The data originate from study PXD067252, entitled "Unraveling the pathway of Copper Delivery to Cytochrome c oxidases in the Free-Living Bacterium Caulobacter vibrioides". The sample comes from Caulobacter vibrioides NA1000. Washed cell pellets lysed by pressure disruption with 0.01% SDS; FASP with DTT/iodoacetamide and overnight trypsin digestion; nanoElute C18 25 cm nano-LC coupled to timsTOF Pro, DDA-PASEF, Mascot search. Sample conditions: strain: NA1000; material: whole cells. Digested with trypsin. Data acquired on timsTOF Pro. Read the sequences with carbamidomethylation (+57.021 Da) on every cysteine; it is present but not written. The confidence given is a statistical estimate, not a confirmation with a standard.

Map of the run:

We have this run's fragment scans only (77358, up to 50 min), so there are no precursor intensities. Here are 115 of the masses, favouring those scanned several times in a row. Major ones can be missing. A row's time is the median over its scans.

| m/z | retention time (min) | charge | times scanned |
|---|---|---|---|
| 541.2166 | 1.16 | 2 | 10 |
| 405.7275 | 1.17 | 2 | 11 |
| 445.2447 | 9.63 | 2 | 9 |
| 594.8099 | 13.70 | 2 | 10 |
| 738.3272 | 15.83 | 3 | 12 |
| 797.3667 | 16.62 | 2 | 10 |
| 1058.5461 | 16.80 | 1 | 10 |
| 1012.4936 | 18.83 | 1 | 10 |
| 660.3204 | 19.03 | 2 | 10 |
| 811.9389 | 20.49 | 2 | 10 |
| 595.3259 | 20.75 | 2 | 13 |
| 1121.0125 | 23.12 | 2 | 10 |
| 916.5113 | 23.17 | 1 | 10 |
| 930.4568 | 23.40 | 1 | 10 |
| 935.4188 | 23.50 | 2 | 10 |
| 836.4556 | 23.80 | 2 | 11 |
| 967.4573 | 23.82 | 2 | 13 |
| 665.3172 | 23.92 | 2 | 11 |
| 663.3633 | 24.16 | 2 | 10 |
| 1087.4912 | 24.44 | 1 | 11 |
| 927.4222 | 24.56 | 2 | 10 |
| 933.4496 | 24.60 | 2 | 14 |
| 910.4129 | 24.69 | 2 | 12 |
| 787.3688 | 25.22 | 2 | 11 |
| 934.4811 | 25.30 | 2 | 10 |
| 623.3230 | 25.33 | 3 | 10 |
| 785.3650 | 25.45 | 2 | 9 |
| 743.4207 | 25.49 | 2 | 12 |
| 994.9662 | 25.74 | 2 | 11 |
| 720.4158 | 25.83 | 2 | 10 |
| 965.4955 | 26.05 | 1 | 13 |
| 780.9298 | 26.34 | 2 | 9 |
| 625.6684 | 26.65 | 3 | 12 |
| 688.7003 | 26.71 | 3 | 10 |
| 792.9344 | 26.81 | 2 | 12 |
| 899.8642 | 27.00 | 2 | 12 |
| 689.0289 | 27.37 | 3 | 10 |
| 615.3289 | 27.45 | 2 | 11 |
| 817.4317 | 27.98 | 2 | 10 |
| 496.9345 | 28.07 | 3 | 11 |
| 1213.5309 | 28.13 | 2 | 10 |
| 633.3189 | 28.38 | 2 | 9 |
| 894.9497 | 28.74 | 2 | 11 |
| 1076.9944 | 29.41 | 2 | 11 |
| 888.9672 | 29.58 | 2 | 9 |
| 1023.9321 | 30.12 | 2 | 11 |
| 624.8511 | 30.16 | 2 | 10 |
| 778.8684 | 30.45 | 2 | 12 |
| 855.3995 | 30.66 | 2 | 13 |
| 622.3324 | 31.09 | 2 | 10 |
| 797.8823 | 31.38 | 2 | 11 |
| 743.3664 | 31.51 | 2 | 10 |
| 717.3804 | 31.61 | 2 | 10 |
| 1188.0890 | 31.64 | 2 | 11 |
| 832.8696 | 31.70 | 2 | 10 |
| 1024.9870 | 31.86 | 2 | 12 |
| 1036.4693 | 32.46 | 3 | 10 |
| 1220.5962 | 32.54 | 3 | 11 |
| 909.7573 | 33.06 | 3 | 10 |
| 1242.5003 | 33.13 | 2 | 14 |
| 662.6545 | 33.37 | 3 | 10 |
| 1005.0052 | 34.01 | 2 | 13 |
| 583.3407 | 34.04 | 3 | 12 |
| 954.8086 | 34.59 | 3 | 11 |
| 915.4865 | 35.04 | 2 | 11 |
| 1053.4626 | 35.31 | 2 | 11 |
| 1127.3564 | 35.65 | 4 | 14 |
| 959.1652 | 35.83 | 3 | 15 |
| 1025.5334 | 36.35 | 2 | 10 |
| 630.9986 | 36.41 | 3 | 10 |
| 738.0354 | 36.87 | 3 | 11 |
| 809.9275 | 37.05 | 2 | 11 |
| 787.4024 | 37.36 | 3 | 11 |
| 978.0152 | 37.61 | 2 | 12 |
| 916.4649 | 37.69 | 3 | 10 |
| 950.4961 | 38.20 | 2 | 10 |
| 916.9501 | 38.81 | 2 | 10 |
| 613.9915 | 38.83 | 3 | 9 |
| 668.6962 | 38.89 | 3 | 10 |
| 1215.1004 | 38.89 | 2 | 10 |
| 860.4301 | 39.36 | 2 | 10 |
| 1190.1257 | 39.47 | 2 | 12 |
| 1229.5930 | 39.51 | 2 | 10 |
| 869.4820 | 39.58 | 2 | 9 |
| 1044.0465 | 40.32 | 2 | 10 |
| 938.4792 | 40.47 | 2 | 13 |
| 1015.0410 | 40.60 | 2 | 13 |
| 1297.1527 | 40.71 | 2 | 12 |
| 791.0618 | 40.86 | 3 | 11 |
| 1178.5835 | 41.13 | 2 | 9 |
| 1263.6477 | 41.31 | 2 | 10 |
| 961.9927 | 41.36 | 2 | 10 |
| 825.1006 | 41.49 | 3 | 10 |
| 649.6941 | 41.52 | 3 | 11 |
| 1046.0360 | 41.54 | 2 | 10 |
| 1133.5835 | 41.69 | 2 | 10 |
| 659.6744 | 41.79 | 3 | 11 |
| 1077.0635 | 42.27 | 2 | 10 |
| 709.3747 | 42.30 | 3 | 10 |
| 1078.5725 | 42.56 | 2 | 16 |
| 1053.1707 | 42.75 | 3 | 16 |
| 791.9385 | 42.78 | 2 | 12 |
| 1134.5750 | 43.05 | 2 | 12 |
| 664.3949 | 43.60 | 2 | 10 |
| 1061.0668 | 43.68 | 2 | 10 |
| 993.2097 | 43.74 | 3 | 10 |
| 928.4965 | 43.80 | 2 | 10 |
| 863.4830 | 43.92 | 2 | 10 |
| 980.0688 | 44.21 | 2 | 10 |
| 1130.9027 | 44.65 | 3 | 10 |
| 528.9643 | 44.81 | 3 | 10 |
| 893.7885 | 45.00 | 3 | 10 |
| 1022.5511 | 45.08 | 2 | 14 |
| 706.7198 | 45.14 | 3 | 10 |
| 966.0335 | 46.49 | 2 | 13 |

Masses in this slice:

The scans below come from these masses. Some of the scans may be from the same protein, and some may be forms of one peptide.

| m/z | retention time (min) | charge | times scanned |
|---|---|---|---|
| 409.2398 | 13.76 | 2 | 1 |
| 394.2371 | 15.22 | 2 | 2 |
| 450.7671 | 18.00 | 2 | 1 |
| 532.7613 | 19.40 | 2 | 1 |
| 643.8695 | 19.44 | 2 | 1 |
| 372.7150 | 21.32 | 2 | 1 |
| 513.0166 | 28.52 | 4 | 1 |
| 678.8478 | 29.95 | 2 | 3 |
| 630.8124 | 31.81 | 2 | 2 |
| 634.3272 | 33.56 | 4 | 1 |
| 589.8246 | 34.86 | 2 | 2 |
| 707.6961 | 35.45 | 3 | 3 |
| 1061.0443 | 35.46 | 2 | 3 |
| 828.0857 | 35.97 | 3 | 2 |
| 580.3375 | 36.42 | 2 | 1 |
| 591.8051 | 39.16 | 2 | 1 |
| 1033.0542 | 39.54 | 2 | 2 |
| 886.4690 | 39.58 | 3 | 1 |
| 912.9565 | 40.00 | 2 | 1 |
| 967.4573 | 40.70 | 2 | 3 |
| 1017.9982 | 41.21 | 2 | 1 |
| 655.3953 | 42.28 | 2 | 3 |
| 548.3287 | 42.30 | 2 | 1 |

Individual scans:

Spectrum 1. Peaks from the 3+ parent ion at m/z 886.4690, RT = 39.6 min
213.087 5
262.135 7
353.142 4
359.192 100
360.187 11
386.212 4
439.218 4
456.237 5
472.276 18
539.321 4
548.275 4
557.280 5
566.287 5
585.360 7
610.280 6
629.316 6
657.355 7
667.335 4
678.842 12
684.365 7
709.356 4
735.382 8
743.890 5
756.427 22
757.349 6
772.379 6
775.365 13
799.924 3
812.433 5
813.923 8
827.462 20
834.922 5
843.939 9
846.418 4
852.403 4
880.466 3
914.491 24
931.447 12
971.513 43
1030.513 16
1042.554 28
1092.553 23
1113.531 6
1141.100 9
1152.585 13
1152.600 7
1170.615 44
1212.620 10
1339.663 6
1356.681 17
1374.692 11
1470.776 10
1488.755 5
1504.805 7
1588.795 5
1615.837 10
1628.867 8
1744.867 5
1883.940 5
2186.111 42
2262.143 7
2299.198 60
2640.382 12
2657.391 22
Top candidate: EKDPSAFGVVTVGSIQAGSAGNIIPDK, confident, 99%
Marked peaks: 262.135 is y2 +DK; 359.192 is y3 +P; 472.276 is y4 +I; 585.360 is y5 +I; 756.427 is y7 +GN; 827.462 is y8 +A; 914.491 is y9 +S; 971.513 is y10 +G; 1042.554 is y11 +A; 1170.615 is y12 +Q; 775.365 is b7; 931.447 is b9 +GV; 1030.513 is b10 +V; 566.287 is b11++ +T; 1374.692 is b14 +VGS; 1615.837 is b16 +IQ; 843.939 is b17++ +A; 2186.111 is b23; 2299.198 is b24 +I; 1152.600 is y12-H2O; 610.280 is b6-H2O; 757.349 is b7-H2O; 557.280 is b11-H2O++; 1212.620 is b12-H2O; 1356.681 is b14-H2O; 678.842 is b14-H2O++; 735.382 is b15-H2O++; 834.922 is b17-H2O++; 1883.940 is b20-H2O; 1141.100 is b24-H2O++; 880.466 is p-H2O+++; 2657.391 is p; 213.087 is internal-DP

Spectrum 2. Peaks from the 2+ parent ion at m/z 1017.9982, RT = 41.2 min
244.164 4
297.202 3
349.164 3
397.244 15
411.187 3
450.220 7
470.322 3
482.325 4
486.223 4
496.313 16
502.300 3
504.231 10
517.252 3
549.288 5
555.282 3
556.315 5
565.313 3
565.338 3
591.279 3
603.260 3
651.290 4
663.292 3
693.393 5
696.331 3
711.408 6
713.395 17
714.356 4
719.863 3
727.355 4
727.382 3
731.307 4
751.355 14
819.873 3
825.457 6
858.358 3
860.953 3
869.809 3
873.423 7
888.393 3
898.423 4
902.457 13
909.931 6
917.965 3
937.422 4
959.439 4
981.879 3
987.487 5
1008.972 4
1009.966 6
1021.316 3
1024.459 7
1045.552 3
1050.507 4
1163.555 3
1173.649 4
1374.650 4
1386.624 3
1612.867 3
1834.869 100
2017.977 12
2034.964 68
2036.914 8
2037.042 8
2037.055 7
Top candidate: SLPVVSQNWSWSDVTSDK, confident, 99%
Marked peaks: 450.220 is y4; 549.288 is y5 +V; 751.355 is y7 +SD; 937.422 is y8 +W; 1024.459 is y9 +S; 819.873 is y14++; 1834.869 is y16 +PV; 397.244 is b4; 496.313 is b5 +V; 711.408 is b7 +SQ; 825.457 is b8 +N; 565.338 is b6-H2O; 693.393 is b7-H2O; 1008.972 is p-H2O++

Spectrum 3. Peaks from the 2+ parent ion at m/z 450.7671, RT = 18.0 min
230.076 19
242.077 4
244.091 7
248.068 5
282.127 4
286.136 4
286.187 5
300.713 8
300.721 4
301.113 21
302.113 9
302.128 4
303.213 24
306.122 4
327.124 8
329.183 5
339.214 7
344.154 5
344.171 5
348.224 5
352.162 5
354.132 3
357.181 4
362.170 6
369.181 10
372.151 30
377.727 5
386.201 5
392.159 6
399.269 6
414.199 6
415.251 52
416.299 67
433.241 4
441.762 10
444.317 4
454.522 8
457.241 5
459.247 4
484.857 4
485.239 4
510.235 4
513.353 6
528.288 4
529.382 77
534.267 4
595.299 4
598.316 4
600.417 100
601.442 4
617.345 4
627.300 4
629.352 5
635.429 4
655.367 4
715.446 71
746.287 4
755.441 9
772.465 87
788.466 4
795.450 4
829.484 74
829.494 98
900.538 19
Top candidate: AGGDALLKR, confident, 99%
Marked peaks: 303.213 is y2 +KR; 416.299 is y3 +L; 529.382 is y4 +L; 600.417 is y5 +A; 300.713 is y5++; 715.446 is y6 +D; 772.465 is y7 +G; 829.494 is y8 +G; 415.251 is y8++; 301.113 is b4; 372.151 is b5 +A; 485.239 is b6 +L; 598.316 is b7 +L; 286.187 is y2-NH3; 399.269 is y3-NH3; 755.441 is y7-NH3; 377.727 is y7-H2O++; 344.154 is a5; 457.241 is a6; 441.762 is p-H2O++; 230.076 is internal-GGD; 244.091 is internal-GDA

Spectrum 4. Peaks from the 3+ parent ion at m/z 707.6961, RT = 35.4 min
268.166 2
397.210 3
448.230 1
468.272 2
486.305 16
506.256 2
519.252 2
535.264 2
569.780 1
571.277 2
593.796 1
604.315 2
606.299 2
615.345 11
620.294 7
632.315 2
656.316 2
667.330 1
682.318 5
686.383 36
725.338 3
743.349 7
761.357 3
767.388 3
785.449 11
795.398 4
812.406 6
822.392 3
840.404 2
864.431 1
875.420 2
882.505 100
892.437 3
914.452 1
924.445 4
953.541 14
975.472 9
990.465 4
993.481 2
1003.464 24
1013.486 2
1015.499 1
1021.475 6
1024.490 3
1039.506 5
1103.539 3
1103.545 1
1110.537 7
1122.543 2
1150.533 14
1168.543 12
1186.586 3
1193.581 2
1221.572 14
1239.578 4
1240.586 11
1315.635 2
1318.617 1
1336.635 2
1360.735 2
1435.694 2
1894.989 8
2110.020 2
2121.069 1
Top candidate: EPPVNHSPYFAPVAEPTIR, confident, 99%
Marked peaks: 486.305 is y4; 615.345 is y5 +E; 686.383 is y6 +A; 785.449 is y7 +V; 882.505 is y8 +P; 953.541 is y9 +A; 1360.735 is y12 +PYF; 1894.989 is y17; 761.357 is b7; 1021.475 is b9 +PY; 1168.543 is b10 +F; 1239.578 is b11 +A; 620.294 is b11++; 1336.635 is b12 +P; 1435.694 is b13 +V; 468.272 is y9-H2O++; 519.252 is b5-H2O; 656.316 is b6-H2O; 743.349 is b7-H2O; 840.404 is b8-H2O; 1003.464 is b9-H2O; 1150.533 is b10-H2O; 1221.572 is b11-H2O; 1318.617 is b12-H2O; 993.481 is a9; 2121.069 is p; 268.166 is internal-APV; 397.210 is internal-PVAE; 448.230 is internal-PVNH; 535.264 is internal-PVNHS; 632.315 is internal-PPVNHS

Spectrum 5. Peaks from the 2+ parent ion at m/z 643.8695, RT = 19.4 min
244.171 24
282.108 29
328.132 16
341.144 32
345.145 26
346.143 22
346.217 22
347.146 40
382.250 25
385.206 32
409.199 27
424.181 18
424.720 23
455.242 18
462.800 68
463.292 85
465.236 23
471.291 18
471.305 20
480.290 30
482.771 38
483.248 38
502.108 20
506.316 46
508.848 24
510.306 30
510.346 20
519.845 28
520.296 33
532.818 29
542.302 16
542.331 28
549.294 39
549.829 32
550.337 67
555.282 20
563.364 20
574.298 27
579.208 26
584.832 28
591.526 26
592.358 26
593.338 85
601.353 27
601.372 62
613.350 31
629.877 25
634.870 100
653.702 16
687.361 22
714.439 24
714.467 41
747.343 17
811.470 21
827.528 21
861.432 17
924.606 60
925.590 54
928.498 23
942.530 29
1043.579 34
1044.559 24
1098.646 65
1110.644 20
Top candidate: TSSSPILKQTPK, confident, 99%
Marked peaks: 601.372 is y5; 714.439 is y6 +L; 827.528 is y7 +I; 924.606 is y8 +P; 462.800 is y8++; 506.316 is y9++ +S; 1098.646 is y10 +S; 549.829 is y10++; 593.338 is y11++ +S; 942.530 is b9; 1043.579 is b10 +T; 584.832 is y11-NH3++; 345.145 is b4-H2O; 555.282 is b6-H2O; 634.870 is p-H2O++; 471.291 is internal-LKQT

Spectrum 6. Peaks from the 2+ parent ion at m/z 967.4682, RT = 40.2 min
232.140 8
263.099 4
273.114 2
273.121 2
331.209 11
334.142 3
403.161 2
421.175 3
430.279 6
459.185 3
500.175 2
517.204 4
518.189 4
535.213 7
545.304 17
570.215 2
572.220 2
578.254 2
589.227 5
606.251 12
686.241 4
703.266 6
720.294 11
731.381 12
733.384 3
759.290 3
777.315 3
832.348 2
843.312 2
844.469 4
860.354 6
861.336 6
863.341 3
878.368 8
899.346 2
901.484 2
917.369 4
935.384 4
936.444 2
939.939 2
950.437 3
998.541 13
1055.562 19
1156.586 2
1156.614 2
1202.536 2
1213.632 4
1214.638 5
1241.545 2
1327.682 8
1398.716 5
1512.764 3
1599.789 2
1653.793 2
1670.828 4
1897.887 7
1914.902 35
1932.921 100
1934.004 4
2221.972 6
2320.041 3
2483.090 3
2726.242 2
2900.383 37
Top candidate: no confident match
Seems to contain ions of: FDASNANGTGPGLWDVVGR, 2+, precursor 966.97. Ions: 232.140 is y2; 331.209 is y3; 334.142 is b3; 421.175 is b4; 430.279 is y4; 535.213 is b5; 545.304 is y5; 606.251 is b6; 720.294 is b7; 731.381 is y6; 777.315 is b8; 844.469 is y7; 878.368 is b9; 901.484 is y8; 935.384 is b10; 998.541 is y9; 1055.562 is y10; 1156.614 is y11; 1202.536 is b13; 1213.632 is y12; 1327.682 is y13; 1398.716 is y14; 1512.764 is y15; 1599.789 is y16; 1670.828 is y17

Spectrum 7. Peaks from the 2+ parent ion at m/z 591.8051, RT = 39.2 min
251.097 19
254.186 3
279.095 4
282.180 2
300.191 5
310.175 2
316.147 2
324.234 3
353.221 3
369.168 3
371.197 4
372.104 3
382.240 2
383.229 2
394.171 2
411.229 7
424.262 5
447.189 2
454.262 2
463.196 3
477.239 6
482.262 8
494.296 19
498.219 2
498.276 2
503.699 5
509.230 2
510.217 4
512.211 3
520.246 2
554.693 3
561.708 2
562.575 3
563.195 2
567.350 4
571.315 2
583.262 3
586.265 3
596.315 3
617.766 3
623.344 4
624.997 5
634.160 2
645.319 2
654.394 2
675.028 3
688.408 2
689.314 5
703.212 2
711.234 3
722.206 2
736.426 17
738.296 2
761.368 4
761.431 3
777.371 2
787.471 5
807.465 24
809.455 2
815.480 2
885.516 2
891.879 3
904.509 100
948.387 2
Top candidate: DYPALEALYK, confident, 99%
Marked peaks: 310.175 is y2 +YK; 494.296 is y4 +AL; 623.344 is y5 +E; 736.426 is y6 +L; 807.465 is y7 +A; 904.509 is y8 +P; 279.095 is b2 +DY; 447.189 is b4 +PA; 689.314 is b6 +LE; 282.180 is internal-PAL; 482.262 is internal-PALEA

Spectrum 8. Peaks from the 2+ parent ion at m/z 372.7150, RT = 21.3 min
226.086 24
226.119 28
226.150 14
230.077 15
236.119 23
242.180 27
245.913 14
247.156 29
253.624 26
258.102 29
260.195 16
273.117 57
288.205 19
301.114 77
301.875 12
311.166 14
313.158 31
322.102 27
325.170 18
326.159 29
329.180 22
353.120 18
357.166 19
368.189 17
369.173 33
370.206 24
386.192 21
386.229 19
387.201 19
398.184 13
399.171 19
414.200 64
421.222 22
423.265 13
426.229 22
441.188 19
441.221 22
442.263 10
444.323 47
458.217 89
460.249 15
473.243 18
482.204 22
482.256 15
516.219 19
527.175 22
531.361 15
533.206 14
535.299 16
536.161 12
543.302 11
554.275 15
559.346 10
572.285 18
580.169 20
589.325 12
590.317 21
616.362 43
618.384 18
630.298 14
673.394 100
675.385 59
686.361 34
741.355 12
Relative to scan 3, the neutral mass is about 156.10 Da lighter. Recurring here: that scan's b4. Shifted by that mass: that scan's y3 to 260.195 (y2 here), y5 to 444.323 (y4 here), y6 to 559.346 (y5 here), y7 to 616.362 (y6 here), y8 to 673.394 (y7 here).
Top candidate: AGGDALLK, confident, 98%
Marked peaks: 260.195 is y2 +LK; 444.323 is y4 +AL; 559.346 is y5 +D; 616.362 is y6 +G; 673.394 is y7 +G; 301.114 is b4

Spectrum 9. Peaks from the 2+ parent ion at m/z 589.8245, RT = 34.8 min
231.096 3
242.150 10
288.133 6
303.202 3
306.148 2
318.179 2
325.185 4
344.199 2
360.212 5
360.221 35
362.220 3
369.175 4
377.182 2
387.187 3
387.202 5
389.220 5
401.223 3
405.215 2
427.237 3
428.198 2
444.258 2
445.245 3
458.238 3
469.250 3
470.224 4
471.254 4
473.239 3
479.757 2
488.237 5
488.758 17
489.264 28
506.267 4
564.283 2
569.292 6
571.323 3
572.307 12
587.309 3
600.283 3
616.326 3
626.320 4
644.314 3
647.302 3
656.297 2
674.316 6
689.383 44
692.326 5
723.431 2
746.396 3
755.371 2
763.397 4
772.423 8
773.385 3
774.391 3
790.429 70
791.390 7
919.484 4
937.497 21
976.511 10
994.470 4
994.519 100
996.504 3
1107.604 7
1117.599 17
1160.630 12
Top candidate: ALGFTVTEGVGK, confident, 99%
Marked peaks: 303.202 is y3 +VGK; 360.221 is y4 +G; 489.264 is y5 +E; 689.383 is y7 +VT; 790.429 is y8 +T; 937.497 is y9 +F; 469.250 is y9++; 994.519 is y10 +G; 1107.604 is y11 +L; 242.150 is b3 +ALG; 389.220 is b4 +F; 471.254 is y5-H2O; 572.307 is y6-H2O; 772.423 is y8-H2O; 387.202 is y8-NH3++; 919.484 is y9-H2O; 976.511 is y10-H2O; 488.758 is y10-H2O++; 571.323 is b6-H2O; 231.096 is internal-TE; 318.179 is internal-LGF; 387.187 is internal-VTEG; 405.215 is internal-GFTV

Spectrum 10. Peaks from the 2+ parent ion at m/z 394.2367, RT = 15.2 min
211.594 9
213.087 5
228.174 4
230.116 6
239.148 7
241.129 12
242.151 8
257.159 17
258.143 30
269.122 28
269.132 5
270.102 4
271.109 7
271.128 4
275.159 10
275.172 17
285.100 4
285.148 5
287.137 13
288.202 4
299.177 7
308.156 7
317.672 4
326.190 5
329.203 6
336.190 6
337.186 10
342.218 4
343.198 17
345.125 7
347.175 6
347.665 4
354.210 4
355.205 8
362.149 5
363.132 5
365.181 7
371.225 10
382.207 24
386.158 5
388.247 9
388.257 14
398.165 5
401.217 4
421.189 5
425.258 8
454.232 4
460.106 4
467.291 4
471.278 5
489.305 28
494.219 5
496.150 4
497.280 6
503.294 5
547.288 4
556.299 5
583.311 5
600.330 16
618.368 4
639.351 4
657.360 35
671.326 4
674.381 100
Top candidate: LGQTIQK, probable, 95%
Marked peaks: 275.172 is y2 +QK; 388.257 is y3 +I; 489.305 is y4 +T; 674.381 is y6 +GQ; 258.143 is y2-NH3; 657.360 is y6-NH3; 382.207 is b4-H2O; 230.116 is internal-QT; 242.151 is internal-IQ; 287.137 is internal-GQT; 343.198 is internal-QTI

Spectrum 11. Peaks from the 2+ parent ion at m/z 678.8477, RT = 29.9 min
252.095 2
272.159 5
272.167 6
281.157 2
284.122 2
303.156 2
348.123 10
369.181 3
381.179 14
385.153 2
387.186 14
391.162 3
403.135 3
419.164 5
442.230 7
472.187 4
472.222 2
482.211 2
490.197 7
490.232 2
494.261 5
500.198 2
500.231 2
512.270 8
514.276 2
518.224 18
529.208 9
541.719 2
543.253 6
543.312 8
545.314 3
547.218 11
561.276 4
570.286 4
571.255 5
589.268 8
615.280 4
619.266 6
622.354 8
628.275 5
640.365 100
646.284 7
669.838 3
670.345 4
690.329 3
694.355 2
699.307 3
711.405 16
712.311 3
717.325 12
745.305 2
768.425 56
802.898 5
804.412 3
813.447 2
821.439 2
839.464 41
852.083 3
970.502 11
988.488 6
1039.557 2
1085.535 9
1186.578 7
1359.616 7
Top candidate: AVTDMAGAPPADLK, confident, 99%
Marked peaks: 543.312 is y5; 640.365 is y6 +P; 711.405 is y7 +A; 768.425 is y8 +G; 839.464 is y9 +A; 970.502 is y10 +M; 1085.535 is y11 +D; 1186.578 is y12 +T; 272.159 is b3 +AVT; 387.186 is b4 +D; 518.224 is b5 +M; 589.268 is b6 +A; 646.284 is b7 +G; 717.325 is b8 +A; 622.354 is y6-H2O; 821.439 is y9-H2O; 369.181 is b4-H2O; 571.255 is b6-H2O; 628.275 is b7-H2O; 699.307 is b8-H2O; 490.232 is a5; 669.838 is p-H2O++; 670.345 is p-NH3++; 284.122 is internal-PAD; 348.123 is internal-TDM; 381.179 is internal-PPAD; 494.261 is internal-PPADL

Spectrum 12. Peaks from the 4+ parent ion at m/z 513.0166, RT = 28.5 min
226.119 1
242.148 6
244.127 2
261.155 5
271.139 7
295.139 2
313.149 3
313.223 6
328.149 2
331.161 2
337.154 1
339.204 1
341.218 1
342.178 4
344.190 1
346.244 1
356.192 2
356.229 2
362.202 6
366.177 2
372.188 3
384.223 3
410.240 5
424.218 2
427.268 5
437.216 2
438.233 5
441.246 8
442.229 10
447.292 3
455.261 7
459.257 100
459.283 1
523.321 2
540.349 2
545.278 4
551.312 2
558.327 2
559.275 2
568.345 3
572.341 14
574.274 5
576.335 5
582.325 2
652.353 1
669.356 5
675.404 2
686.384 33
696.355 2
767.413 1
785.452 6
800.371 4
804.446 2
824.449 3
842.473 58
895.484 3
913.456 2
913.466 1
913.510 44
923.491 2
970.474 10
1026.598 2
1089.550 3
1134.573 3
Top candidate: DIHAHPELGFQEVETAKK, probable, 90%
Marked peaks: 346.244 is y3 +AKK; 447.292 is y4 +T; 576.335 is y5 +E; 675.404 is y6 +V; 804.446 is y7 +E; 366.177 is b3 +DIH; 437.216 is b4 +A; 574.274 is b5 +H; 800.371 is b7 +PE; 913.456 is b8 +L; 970.474 is b9 +G; 559.275 is b10++ +F; 558.327 is y5-H2O
Looks chimeric with: IAGVNIPTNK, 2+, precursor 513.80. Ions: 242.148 is b3; 261.155 is y2; 341.218 is b4; 362.202 is y3; 455.261 is b5; 459.257 is y4; 568.345 is b6; 572.341 is y5; 686.384 is y6; 785.452 is y7; 842.473 is y8; 913.510 is y9

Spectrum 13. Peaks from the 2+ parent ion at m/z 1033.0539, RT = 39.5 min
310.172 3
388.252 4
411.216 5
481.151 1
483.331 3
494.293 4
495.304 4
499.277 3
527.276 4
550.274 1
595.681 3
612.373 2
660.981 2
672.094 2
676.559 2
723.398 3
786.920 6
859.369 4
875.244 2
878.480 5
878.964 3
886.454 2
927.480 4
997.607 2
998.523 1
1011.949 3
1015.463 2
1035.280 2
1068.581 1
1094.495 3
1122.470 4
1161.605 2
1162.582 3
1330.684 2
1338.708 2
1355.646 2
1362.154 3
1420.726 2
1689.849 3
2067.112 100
Against scan 7, this peptide measures about 882.50 Da heavier. Shared peaks include scan 7's y2 and y4. Shifted by that mass: that scan's b2 to 1161.605 (b10 here).
Top candidate: VISAQLDRDYPALEALYK, probable, 90%
Marked peaks: 310.172 is y2 +YK; 494.293 is y4 +AL; 1338.708 is y11; 612.373 is b6; 998.523 is b9 +DRD; 1161.605 is b10 +Y; 878.480 is b16++

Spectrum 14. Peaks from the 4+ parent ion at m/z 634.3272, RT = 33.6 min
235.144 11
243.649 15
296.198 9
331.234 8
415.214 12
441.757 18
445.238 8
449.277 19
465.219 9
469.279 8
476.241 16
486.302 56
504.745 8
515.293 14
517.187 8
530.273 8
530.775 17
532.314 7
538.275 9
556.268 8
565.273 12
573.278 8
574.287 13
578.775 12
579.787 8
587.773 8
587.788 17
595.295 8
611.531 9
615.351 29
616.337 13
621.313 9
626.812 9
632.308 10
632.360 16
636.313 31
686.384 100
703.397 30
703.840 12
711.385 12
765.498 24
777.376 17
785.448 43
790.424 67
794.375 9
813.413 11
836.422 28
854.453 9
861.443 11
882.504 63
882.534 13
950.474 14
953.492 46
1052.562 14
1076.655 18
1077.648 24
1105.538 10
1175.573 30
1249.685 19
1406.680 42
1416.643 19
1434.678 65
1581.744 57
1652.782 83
Against scan 4, this peptide measures about 413.21 Da heavier. Shared peaks include scan 4's y4, y5, y6, y7 and y8. Moved by the same mass: scan 4's b9 to 1434.678 (b13 here), b10 to 1581.744 (b14 here), b11 to 1652.782 (b15 here).
Top candidate: AEGREPPVNHSPYFAPVAEPTIR, confident, 99%
Marked peaks: 486.302 is y4; 615.351 is y5 +E; 686.384 is y6 +A; 785.448 is y7 +V; 882.504 is y8 +P; 441.757 is y8++; 836.422 is b8; 950.474 is b9 +N; 587.788 is b11++ +HS; 636.313 is b12++ +P; 1434.678 is b13 +Y; 1581.744 is b14 +F; 1652.782 is b15 +A; 469.279 is y4-NH3; 235.144 is y4-NH3++; 578.775 is b11-H2O++; 1416.643 is b13-H2O; 1406.680 is a13
Looks chimeric with: LTVYSATEAAIK, 2+, precursor 633.85. Ions: 331.234 is y3; 632.360 is y6; 703.397 is y7; 953.492 is y9; 1052.562 is y10

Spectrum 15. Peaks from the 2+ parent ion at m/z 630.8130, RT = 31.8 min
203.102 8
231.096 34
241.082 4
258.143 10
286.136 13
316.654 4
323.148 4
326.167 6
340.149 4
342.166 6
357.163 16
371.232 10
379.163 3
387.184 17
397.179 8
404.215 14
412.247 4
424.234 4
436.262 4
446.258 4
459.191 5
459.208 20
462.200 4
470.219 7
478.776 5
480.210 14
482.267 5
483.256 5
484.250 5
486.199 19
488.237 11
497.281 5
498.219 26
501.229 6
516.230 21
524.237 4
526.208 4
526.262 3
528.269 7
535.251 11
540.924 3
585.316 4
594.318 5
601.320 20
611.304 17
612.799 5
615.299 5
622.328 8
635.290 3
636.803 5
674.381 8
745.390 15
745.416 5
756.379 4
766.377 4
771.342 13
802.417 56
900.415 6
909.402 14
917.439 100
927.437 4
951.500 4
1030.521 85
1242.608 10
Top candidate: TELDGLPMQEK, confident, 99%
Marked peaks: 404.215 is y3 +QEK; 535.251 is y4 +M; 316.654 is y5++ +P; 745.390 is y6 +L; 802.417 is y7 +G; 917.439 is y8 +D; 1030.521 is y9 +L; 231.096 is b2 +TE; 459.208 is b4 +LD; 516.230 is b5 +G; 258.143 is y2-H2O; 387.184 is y3-NH3; 900.415 is y8-NH3; 326.167 is b3-H2O; 498.219 is b5-H2O; 611.304 is b6-H2O; 203.102 is a2; 488.237 is a5; 486.199 is internal-PMQE

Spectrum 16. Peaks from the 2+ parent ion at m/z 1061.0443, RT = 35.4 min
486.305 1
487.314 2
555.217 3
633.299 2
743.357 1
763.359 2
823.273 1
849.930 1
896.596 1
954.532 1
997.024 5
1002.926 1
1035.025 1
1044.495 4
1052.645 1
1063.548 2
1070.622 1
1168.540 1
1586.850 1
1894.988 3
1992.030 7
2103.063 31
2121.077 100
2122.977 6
Same neutral mass as scan 4, at another charge and at about the same time. Recurring here: scan 4's b10, y4 and y17.
Top candidate: EPPVNHSPYFAPVAEPTIR, probable, 90%
Marked peaks: 486.305 is y4; 849.930 is y15++; 1894.988 is y17 +PV; 1992.030 is y18 +P; 1168.540 is b10; 743.357 is b7-H2O; 2121.077 is p

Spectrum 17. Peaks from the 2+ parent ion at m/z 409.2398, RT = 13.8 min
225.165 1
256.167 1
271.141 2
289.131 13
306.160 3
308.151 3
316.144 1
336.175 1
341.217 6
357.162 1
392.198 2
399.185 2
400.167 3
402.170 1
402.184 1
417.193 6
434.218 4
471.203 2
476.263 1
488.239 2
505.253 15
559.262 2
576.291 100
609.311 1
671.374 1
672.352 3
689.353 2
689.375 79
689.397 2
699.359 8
Top candidate: KLAAQMR, confident, 99%
Marked peaks: 306.160 is y2 +MR; 434.218 is y3 +Q; 505.253 is y4 +A; 576.291 is y5 +A; 689.375 is y6 +L; 289.131 is y2-NH3; 417.193 is y3-NH3; 559.262 is y5-NH3; 672.352 is y6-NH3; 256.167 is internal-LAA; 271.141 is internal-AAQ

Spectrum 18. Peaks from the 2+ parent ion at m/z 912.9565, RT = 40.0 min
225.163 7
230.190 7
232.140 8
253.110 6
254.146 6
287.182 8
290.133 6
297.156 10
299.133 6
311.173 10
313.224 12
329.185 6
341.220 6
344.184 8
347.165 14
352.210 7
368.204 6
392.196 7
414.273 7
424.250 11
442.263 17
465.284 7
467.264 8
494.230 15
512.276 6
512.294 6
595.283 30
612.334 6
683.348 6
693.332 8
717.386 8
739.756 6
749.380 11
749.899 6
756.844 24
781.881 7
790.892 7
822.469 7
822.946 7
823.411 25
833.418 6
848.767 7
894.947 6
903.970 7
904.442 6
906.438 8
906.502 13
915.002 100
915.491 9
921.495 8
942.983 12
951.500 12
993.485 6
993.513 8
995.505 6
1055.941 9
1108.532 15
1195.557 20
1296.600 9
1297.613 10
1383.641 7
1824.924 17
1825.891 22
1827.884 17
Top candidate: AGVLTSTSDGLDITFN(deam)GR, confident, 98%
Marked peaks: 232.140 is y2 +GR; 347.165 is y3 +N(deam); 494.230 is y4 +F; 595.283 is y5 +T; 993.513 is y9; 1108.532 is y10 +D; 1195.557 is y11 +S; 1296.600 is y12 +T; 1383.641 is y13 +S; 341.220 is b4; 442.263 is b5 +T; 717.386 is b8 +STS; 424.250 is b5-H2O; 612.334 is b7-H2O; 313.224 is a4; 414.273 is a5; 904.442 is p-NH3++; 290.133 is internal-TST; 1297.613 is y12 13C

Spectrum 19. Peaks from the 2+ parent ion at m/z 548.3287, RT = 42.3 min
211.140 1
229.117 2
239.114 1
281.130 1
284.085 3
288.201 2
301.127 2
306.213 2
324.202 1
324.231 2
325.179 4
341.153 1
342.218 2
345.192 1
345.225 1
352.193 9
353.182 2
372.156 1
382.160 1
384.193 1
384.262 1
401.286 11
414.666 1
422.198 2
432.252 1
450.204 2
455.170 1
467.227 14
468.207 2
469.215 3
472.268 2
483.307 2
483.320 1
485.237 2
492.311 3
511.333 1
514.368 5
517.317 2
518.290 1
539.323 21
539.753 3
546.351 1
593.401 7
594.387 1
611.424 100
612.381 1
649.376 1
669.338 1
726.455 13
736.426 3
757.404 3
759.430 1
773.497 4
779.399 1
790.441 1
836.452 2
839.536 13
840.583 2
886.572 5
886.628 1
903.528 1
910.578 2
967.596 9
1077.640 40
Top candidate: QGALDPLLLR, confident, 99%
Marked peaks: 288.201 is y2 +LR; 401.286 is y3 +L; 514.368 is y4 +L; 611.424 is y5 +P; 306.213 is y5++; 726.455 is y6 +D; 839.536 is y7 +L; 910.578 is y8 +A; 967.596 is y9 +G; 485.237 is b5; 384.262 is y3-NH3; 594.387 is y5-NH3; 239.114 is b3-H2O; 352.193 is b4-H2O; 353.182 is b4-NH3; 467.227 is b5-H2O; 468.207 is b5-NH3; 790.441 is b8-H2O; 903.528 is b9-H2O; 539.323 is p-H2O++; 229.117 is internal-LD; 324.231 is internal-PLL

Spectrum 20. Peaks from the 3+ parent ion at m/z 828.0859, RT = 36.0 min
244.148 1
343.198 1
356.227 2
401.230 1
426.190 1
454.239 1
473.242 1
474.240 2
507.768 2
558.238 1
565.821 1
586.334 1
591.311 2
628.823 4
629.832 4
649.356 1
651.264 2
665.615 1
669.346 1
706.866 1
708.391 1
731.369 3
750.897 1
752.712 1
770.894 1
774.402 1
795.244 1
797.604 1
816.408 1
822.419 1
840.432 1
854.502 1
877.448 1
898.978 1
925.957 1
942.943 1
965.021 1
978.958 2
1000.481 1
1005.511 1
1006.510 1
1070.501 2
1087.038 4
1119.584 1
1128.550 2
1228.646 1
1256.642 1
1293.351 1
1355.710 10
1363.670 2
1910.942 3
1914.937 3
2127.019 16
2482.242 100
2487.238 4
Top candidate: IGGKPDYGFALHVGSGPAGEVYYK, confident, 99%
Marked peaks: 473.242 is y3 +YYK; 1070.501 is y10; 1363.670 is y13 +HVG; 774.402 is y15++ +AL; 1914.937 is y18 +YGF; 2127.019 is y20 +PD; 356.227 is b4; 731.369 is b7 +PDY; 1006.510 is b10 +GFA; 1119.584 is b11 +L; 1256.642 is b12 +H; 628.823 is b12++; 1355.710 is b13 +V; 706.866 is b14++ +G; 1910.942 is b20; 1005.511 is b21++ +V; 1087.038 is b22++ +Y; 669.346 is b13-H2O++; 1228.646 is a12; 822.419 is p-NH3+++; 2482.242 is p

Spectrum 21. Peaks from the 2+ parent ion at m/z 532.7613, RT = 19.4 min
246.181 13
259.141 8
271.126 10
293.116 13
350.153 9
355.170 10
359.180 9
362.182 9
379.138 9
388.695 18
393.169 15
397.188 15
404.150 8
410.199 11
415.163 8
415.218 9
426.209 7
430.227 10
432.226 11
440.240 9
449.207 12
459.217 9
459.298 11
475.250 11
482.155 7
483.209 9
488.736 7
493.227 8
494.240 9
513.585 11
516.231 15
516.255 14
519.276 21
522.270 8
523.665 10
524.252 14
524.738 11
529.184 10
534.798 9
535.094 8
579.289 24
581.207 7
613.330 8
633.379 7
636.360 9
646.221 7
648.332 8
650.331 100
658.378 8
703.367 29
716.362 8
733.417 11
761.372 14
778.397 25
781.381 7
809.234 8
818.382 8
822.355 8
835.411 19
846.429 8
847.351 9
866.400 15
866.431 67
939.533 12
Top candidate: GATGQAFADAR, confident, 99%
Marked peaks: 432.226 is y4; 579.289 is y5 +F; 650.331 is y6 +A; 778.397 is y7 +Q; 835.411 is y8 +G; 761.372 is y7-NH3; 818.382 is y8-NH3; 397.188 is b5-H2O; 524.252 is p-NH3++

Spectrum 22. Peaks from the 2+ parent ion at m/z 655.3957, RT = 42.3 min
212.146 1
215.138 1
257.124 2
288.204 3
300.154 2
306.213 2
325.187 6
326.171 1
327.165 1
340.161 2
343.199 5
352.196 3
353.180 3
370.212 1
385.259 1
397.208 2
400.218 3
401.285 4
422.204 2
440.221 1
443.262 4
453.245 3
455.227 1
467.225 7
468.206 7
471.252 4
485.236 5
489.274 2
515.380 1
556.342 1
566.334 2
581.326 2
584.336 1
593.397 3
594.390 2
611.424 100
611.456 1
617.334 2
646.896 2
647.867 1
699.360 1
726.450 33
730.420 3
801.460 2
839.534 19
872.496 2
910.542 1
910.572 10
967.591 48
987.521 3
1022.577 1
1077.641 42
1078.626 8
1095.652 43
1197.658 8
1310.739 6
Compared with scan 19, this peptide measures about 214.13 Da heavier. Shared peaks include scan 19's y2, y3, y5, y6, y7, y8 and y9. Shifted by that mass: scan 19's b5 to 699.360 (b7 here).
Top candidate: TIQGALDPLLLR, confident, 99%
Marked peaks: 288.204 is y2 +LR; 401.285 is y3 +L; 611.424 is y5 +PL; 726.450 is y6 +D; 839.534 is y7 +L; 910.572 is y8 +A; 967.591 is y9 +G; 1095.652 is y10 +Q; 215.138 is b2 +TI; 343.199 is b3 +Q; 400.218 is b4 +G; 471.252 is b5 +A; 584.336 is b6 +L; 699.360 is b7 +D; 1022.577 is b10 +PLL; 594.390 is y5-NH3; 1077.641 is y10-H2O; 1078.626 is y10-NH3; 325.187 is b3-H2O; 326.171 is b3-NH3; 453.245 is b5-H2O; 566.334 is b6-H2O; 443.262 is a5; 556.342 is a6; 257.124 is internal-QGA; 300.154 is internal-ALD; 397.208 is internal-ALDP

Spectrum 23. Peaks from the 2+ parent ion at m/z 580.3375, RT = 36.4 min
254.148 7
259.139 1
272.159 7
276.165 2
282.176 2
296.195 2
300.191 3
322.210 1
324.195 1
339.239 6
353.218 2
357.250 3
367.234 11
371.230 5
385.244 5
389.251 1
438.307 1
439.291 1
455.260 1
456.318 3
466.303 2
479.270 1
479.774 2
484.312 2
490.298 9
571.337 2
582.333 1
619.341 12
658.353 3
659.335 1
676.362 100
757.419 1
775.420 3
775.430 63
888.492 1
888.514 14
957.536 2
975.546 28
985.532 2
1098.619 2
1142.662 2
Top candidate: ALSLVGETLTR, confident, 99%
Marked peaks: 276.165 is y2 +TR; 389.251 is y3 +L; 490.298 is y4 +T; 619.341 is y5 +E; 676.362 is y6 +G; 775.430 is y7 +V; 888.514 is y8 +L; 975.546 is y9 +S; 272.159 is b3 +ALS; 385.244 is b4 +L; 484.312 is b5 +V; 259.139 is y2-NH3; 658.353 is y6-H2O; 659.335 is y6-NH3; 757.419 is y7-H2O; 957.536 is y9-H2O; 479.270 is y9-H2O++; 254.148 is b3-H2O; 367.234 is b4-H2O; 466.303 is b5-H2O; 357.250 is a4; 456.318 is a5; 571.337 is p-H2O++; 300.191 is internal-SLV

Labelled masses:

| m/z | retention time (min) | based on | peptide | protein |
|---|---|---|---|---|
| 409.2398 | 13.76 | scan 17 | KLAAQMR | N-acyl-L-amino acid amidohydrolase (A0A0H3CBR1) |
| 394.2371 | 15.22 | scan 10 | LGQTIQK | hemE |
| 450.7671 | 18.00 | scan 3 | AGGDALLKR | hemE |
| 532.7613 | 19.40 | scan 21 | GATGQAFADAR | Transporter, major facilitator superfamily (A0A0H3C6B2) |
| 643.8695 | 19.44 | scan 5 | TSSSPILKQTPK | hemE |
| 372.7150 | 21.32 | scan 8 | AGGDALLK | hemE |
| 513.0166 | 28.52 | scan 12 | DIHAHPELGFQEVETAKK | N-acyl-L-amino acid amidohydrolase (A0A0H3CBR1) |
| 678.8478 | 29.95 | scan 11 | AVTDMAGAPPADLK | N-acyl-L-amino acid amidohydrolase (A0A0H3CBR1) |
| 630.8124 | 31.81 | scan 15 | TELDGLPMQEK | N-acyl-L-amino acid amidohydrolase (A0A0H3CBR1) |
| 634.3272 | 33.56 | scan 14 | AEGREPPVNHSPYFAPVAEPTIR | N-acyl-L-amino acid amidohydrolase (A0A0H3CBR1) |
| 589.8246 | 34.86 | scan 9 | ALGFTVTEGVGK | N-acyl-L-amino acid amidohydrolase (A0A0H3CBR1) |
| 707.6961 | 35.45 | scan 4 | EPPVNHSPYFAPVAEPTIR | N-acyl-L-amino acid amidohydrolase (A0A0H3CBR1) |
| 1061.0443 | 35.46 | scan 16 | EPPVNHSPYFAPVAEPTIR | N-acyl-L-amino acid amidohydrolase (A0A0H3CBR1) |
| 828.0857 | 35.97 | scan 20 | IGGKPDYGFALHVGSGPAGEVYYK | N-acyl-L-amino acid amidohydrolase (A0A0H3CBR1) |
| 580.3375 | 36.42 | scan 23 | ALSLVGETLTR | hemE |
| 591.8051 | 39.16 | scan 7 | DYPALEALYK | N-acyl-L-amino acid amidohydrolase (A0A0H3CBR1) |
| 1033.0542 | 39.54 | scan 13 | VISAQLDRDYPALEALYK | N-acyl-L-amino acid amidohydrolase (A0A0H3CBR1) |
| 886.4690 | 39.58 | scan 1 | EKDPSAFGVVTVGSIQAGSAGNIIPDK | N-acyl-L-amino acid amidohydrolase (A0A0H3CBR1) |
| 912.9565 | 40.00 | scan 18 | AGVLTSTSDGLDITFN(deam)GR | N-acyl-L-amino acid amidohydrolase (A0A0H3CBR1) |
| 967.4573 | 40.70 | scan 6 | unknown | - |
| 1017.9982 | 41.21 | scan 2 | SLPVVSQNWSWSDVTSDK | peptidylprolyl isomerase (A0A0H3C747) |
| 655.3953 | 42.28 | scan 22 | TIQGALDPLLLR | hemE |
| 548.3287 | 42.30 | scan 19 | QGALDPLLLR | hemE |

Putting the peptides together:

- Scans 1, 4, 7, 9, 11, 12, 13, 14, 15, 16, 17, 18 and 20: 12 peptides of N-acyl-L-amino acid amidohydrolase (CCNA_02900, A0A0H3CBR1). These scans cover residues 31-84, 103-113, 190-231, 262-288, 316-329 and 400-422 of its 437 residues.
- Scans 3, 5, 8, 10, 19, 22 and 23: 7 peptides of Uroporphyrinogen decarboxylase (hemE, B8GW41). These scans cover residues 2-13, 123-133, 278-284 and 287-307 of its 351 residues.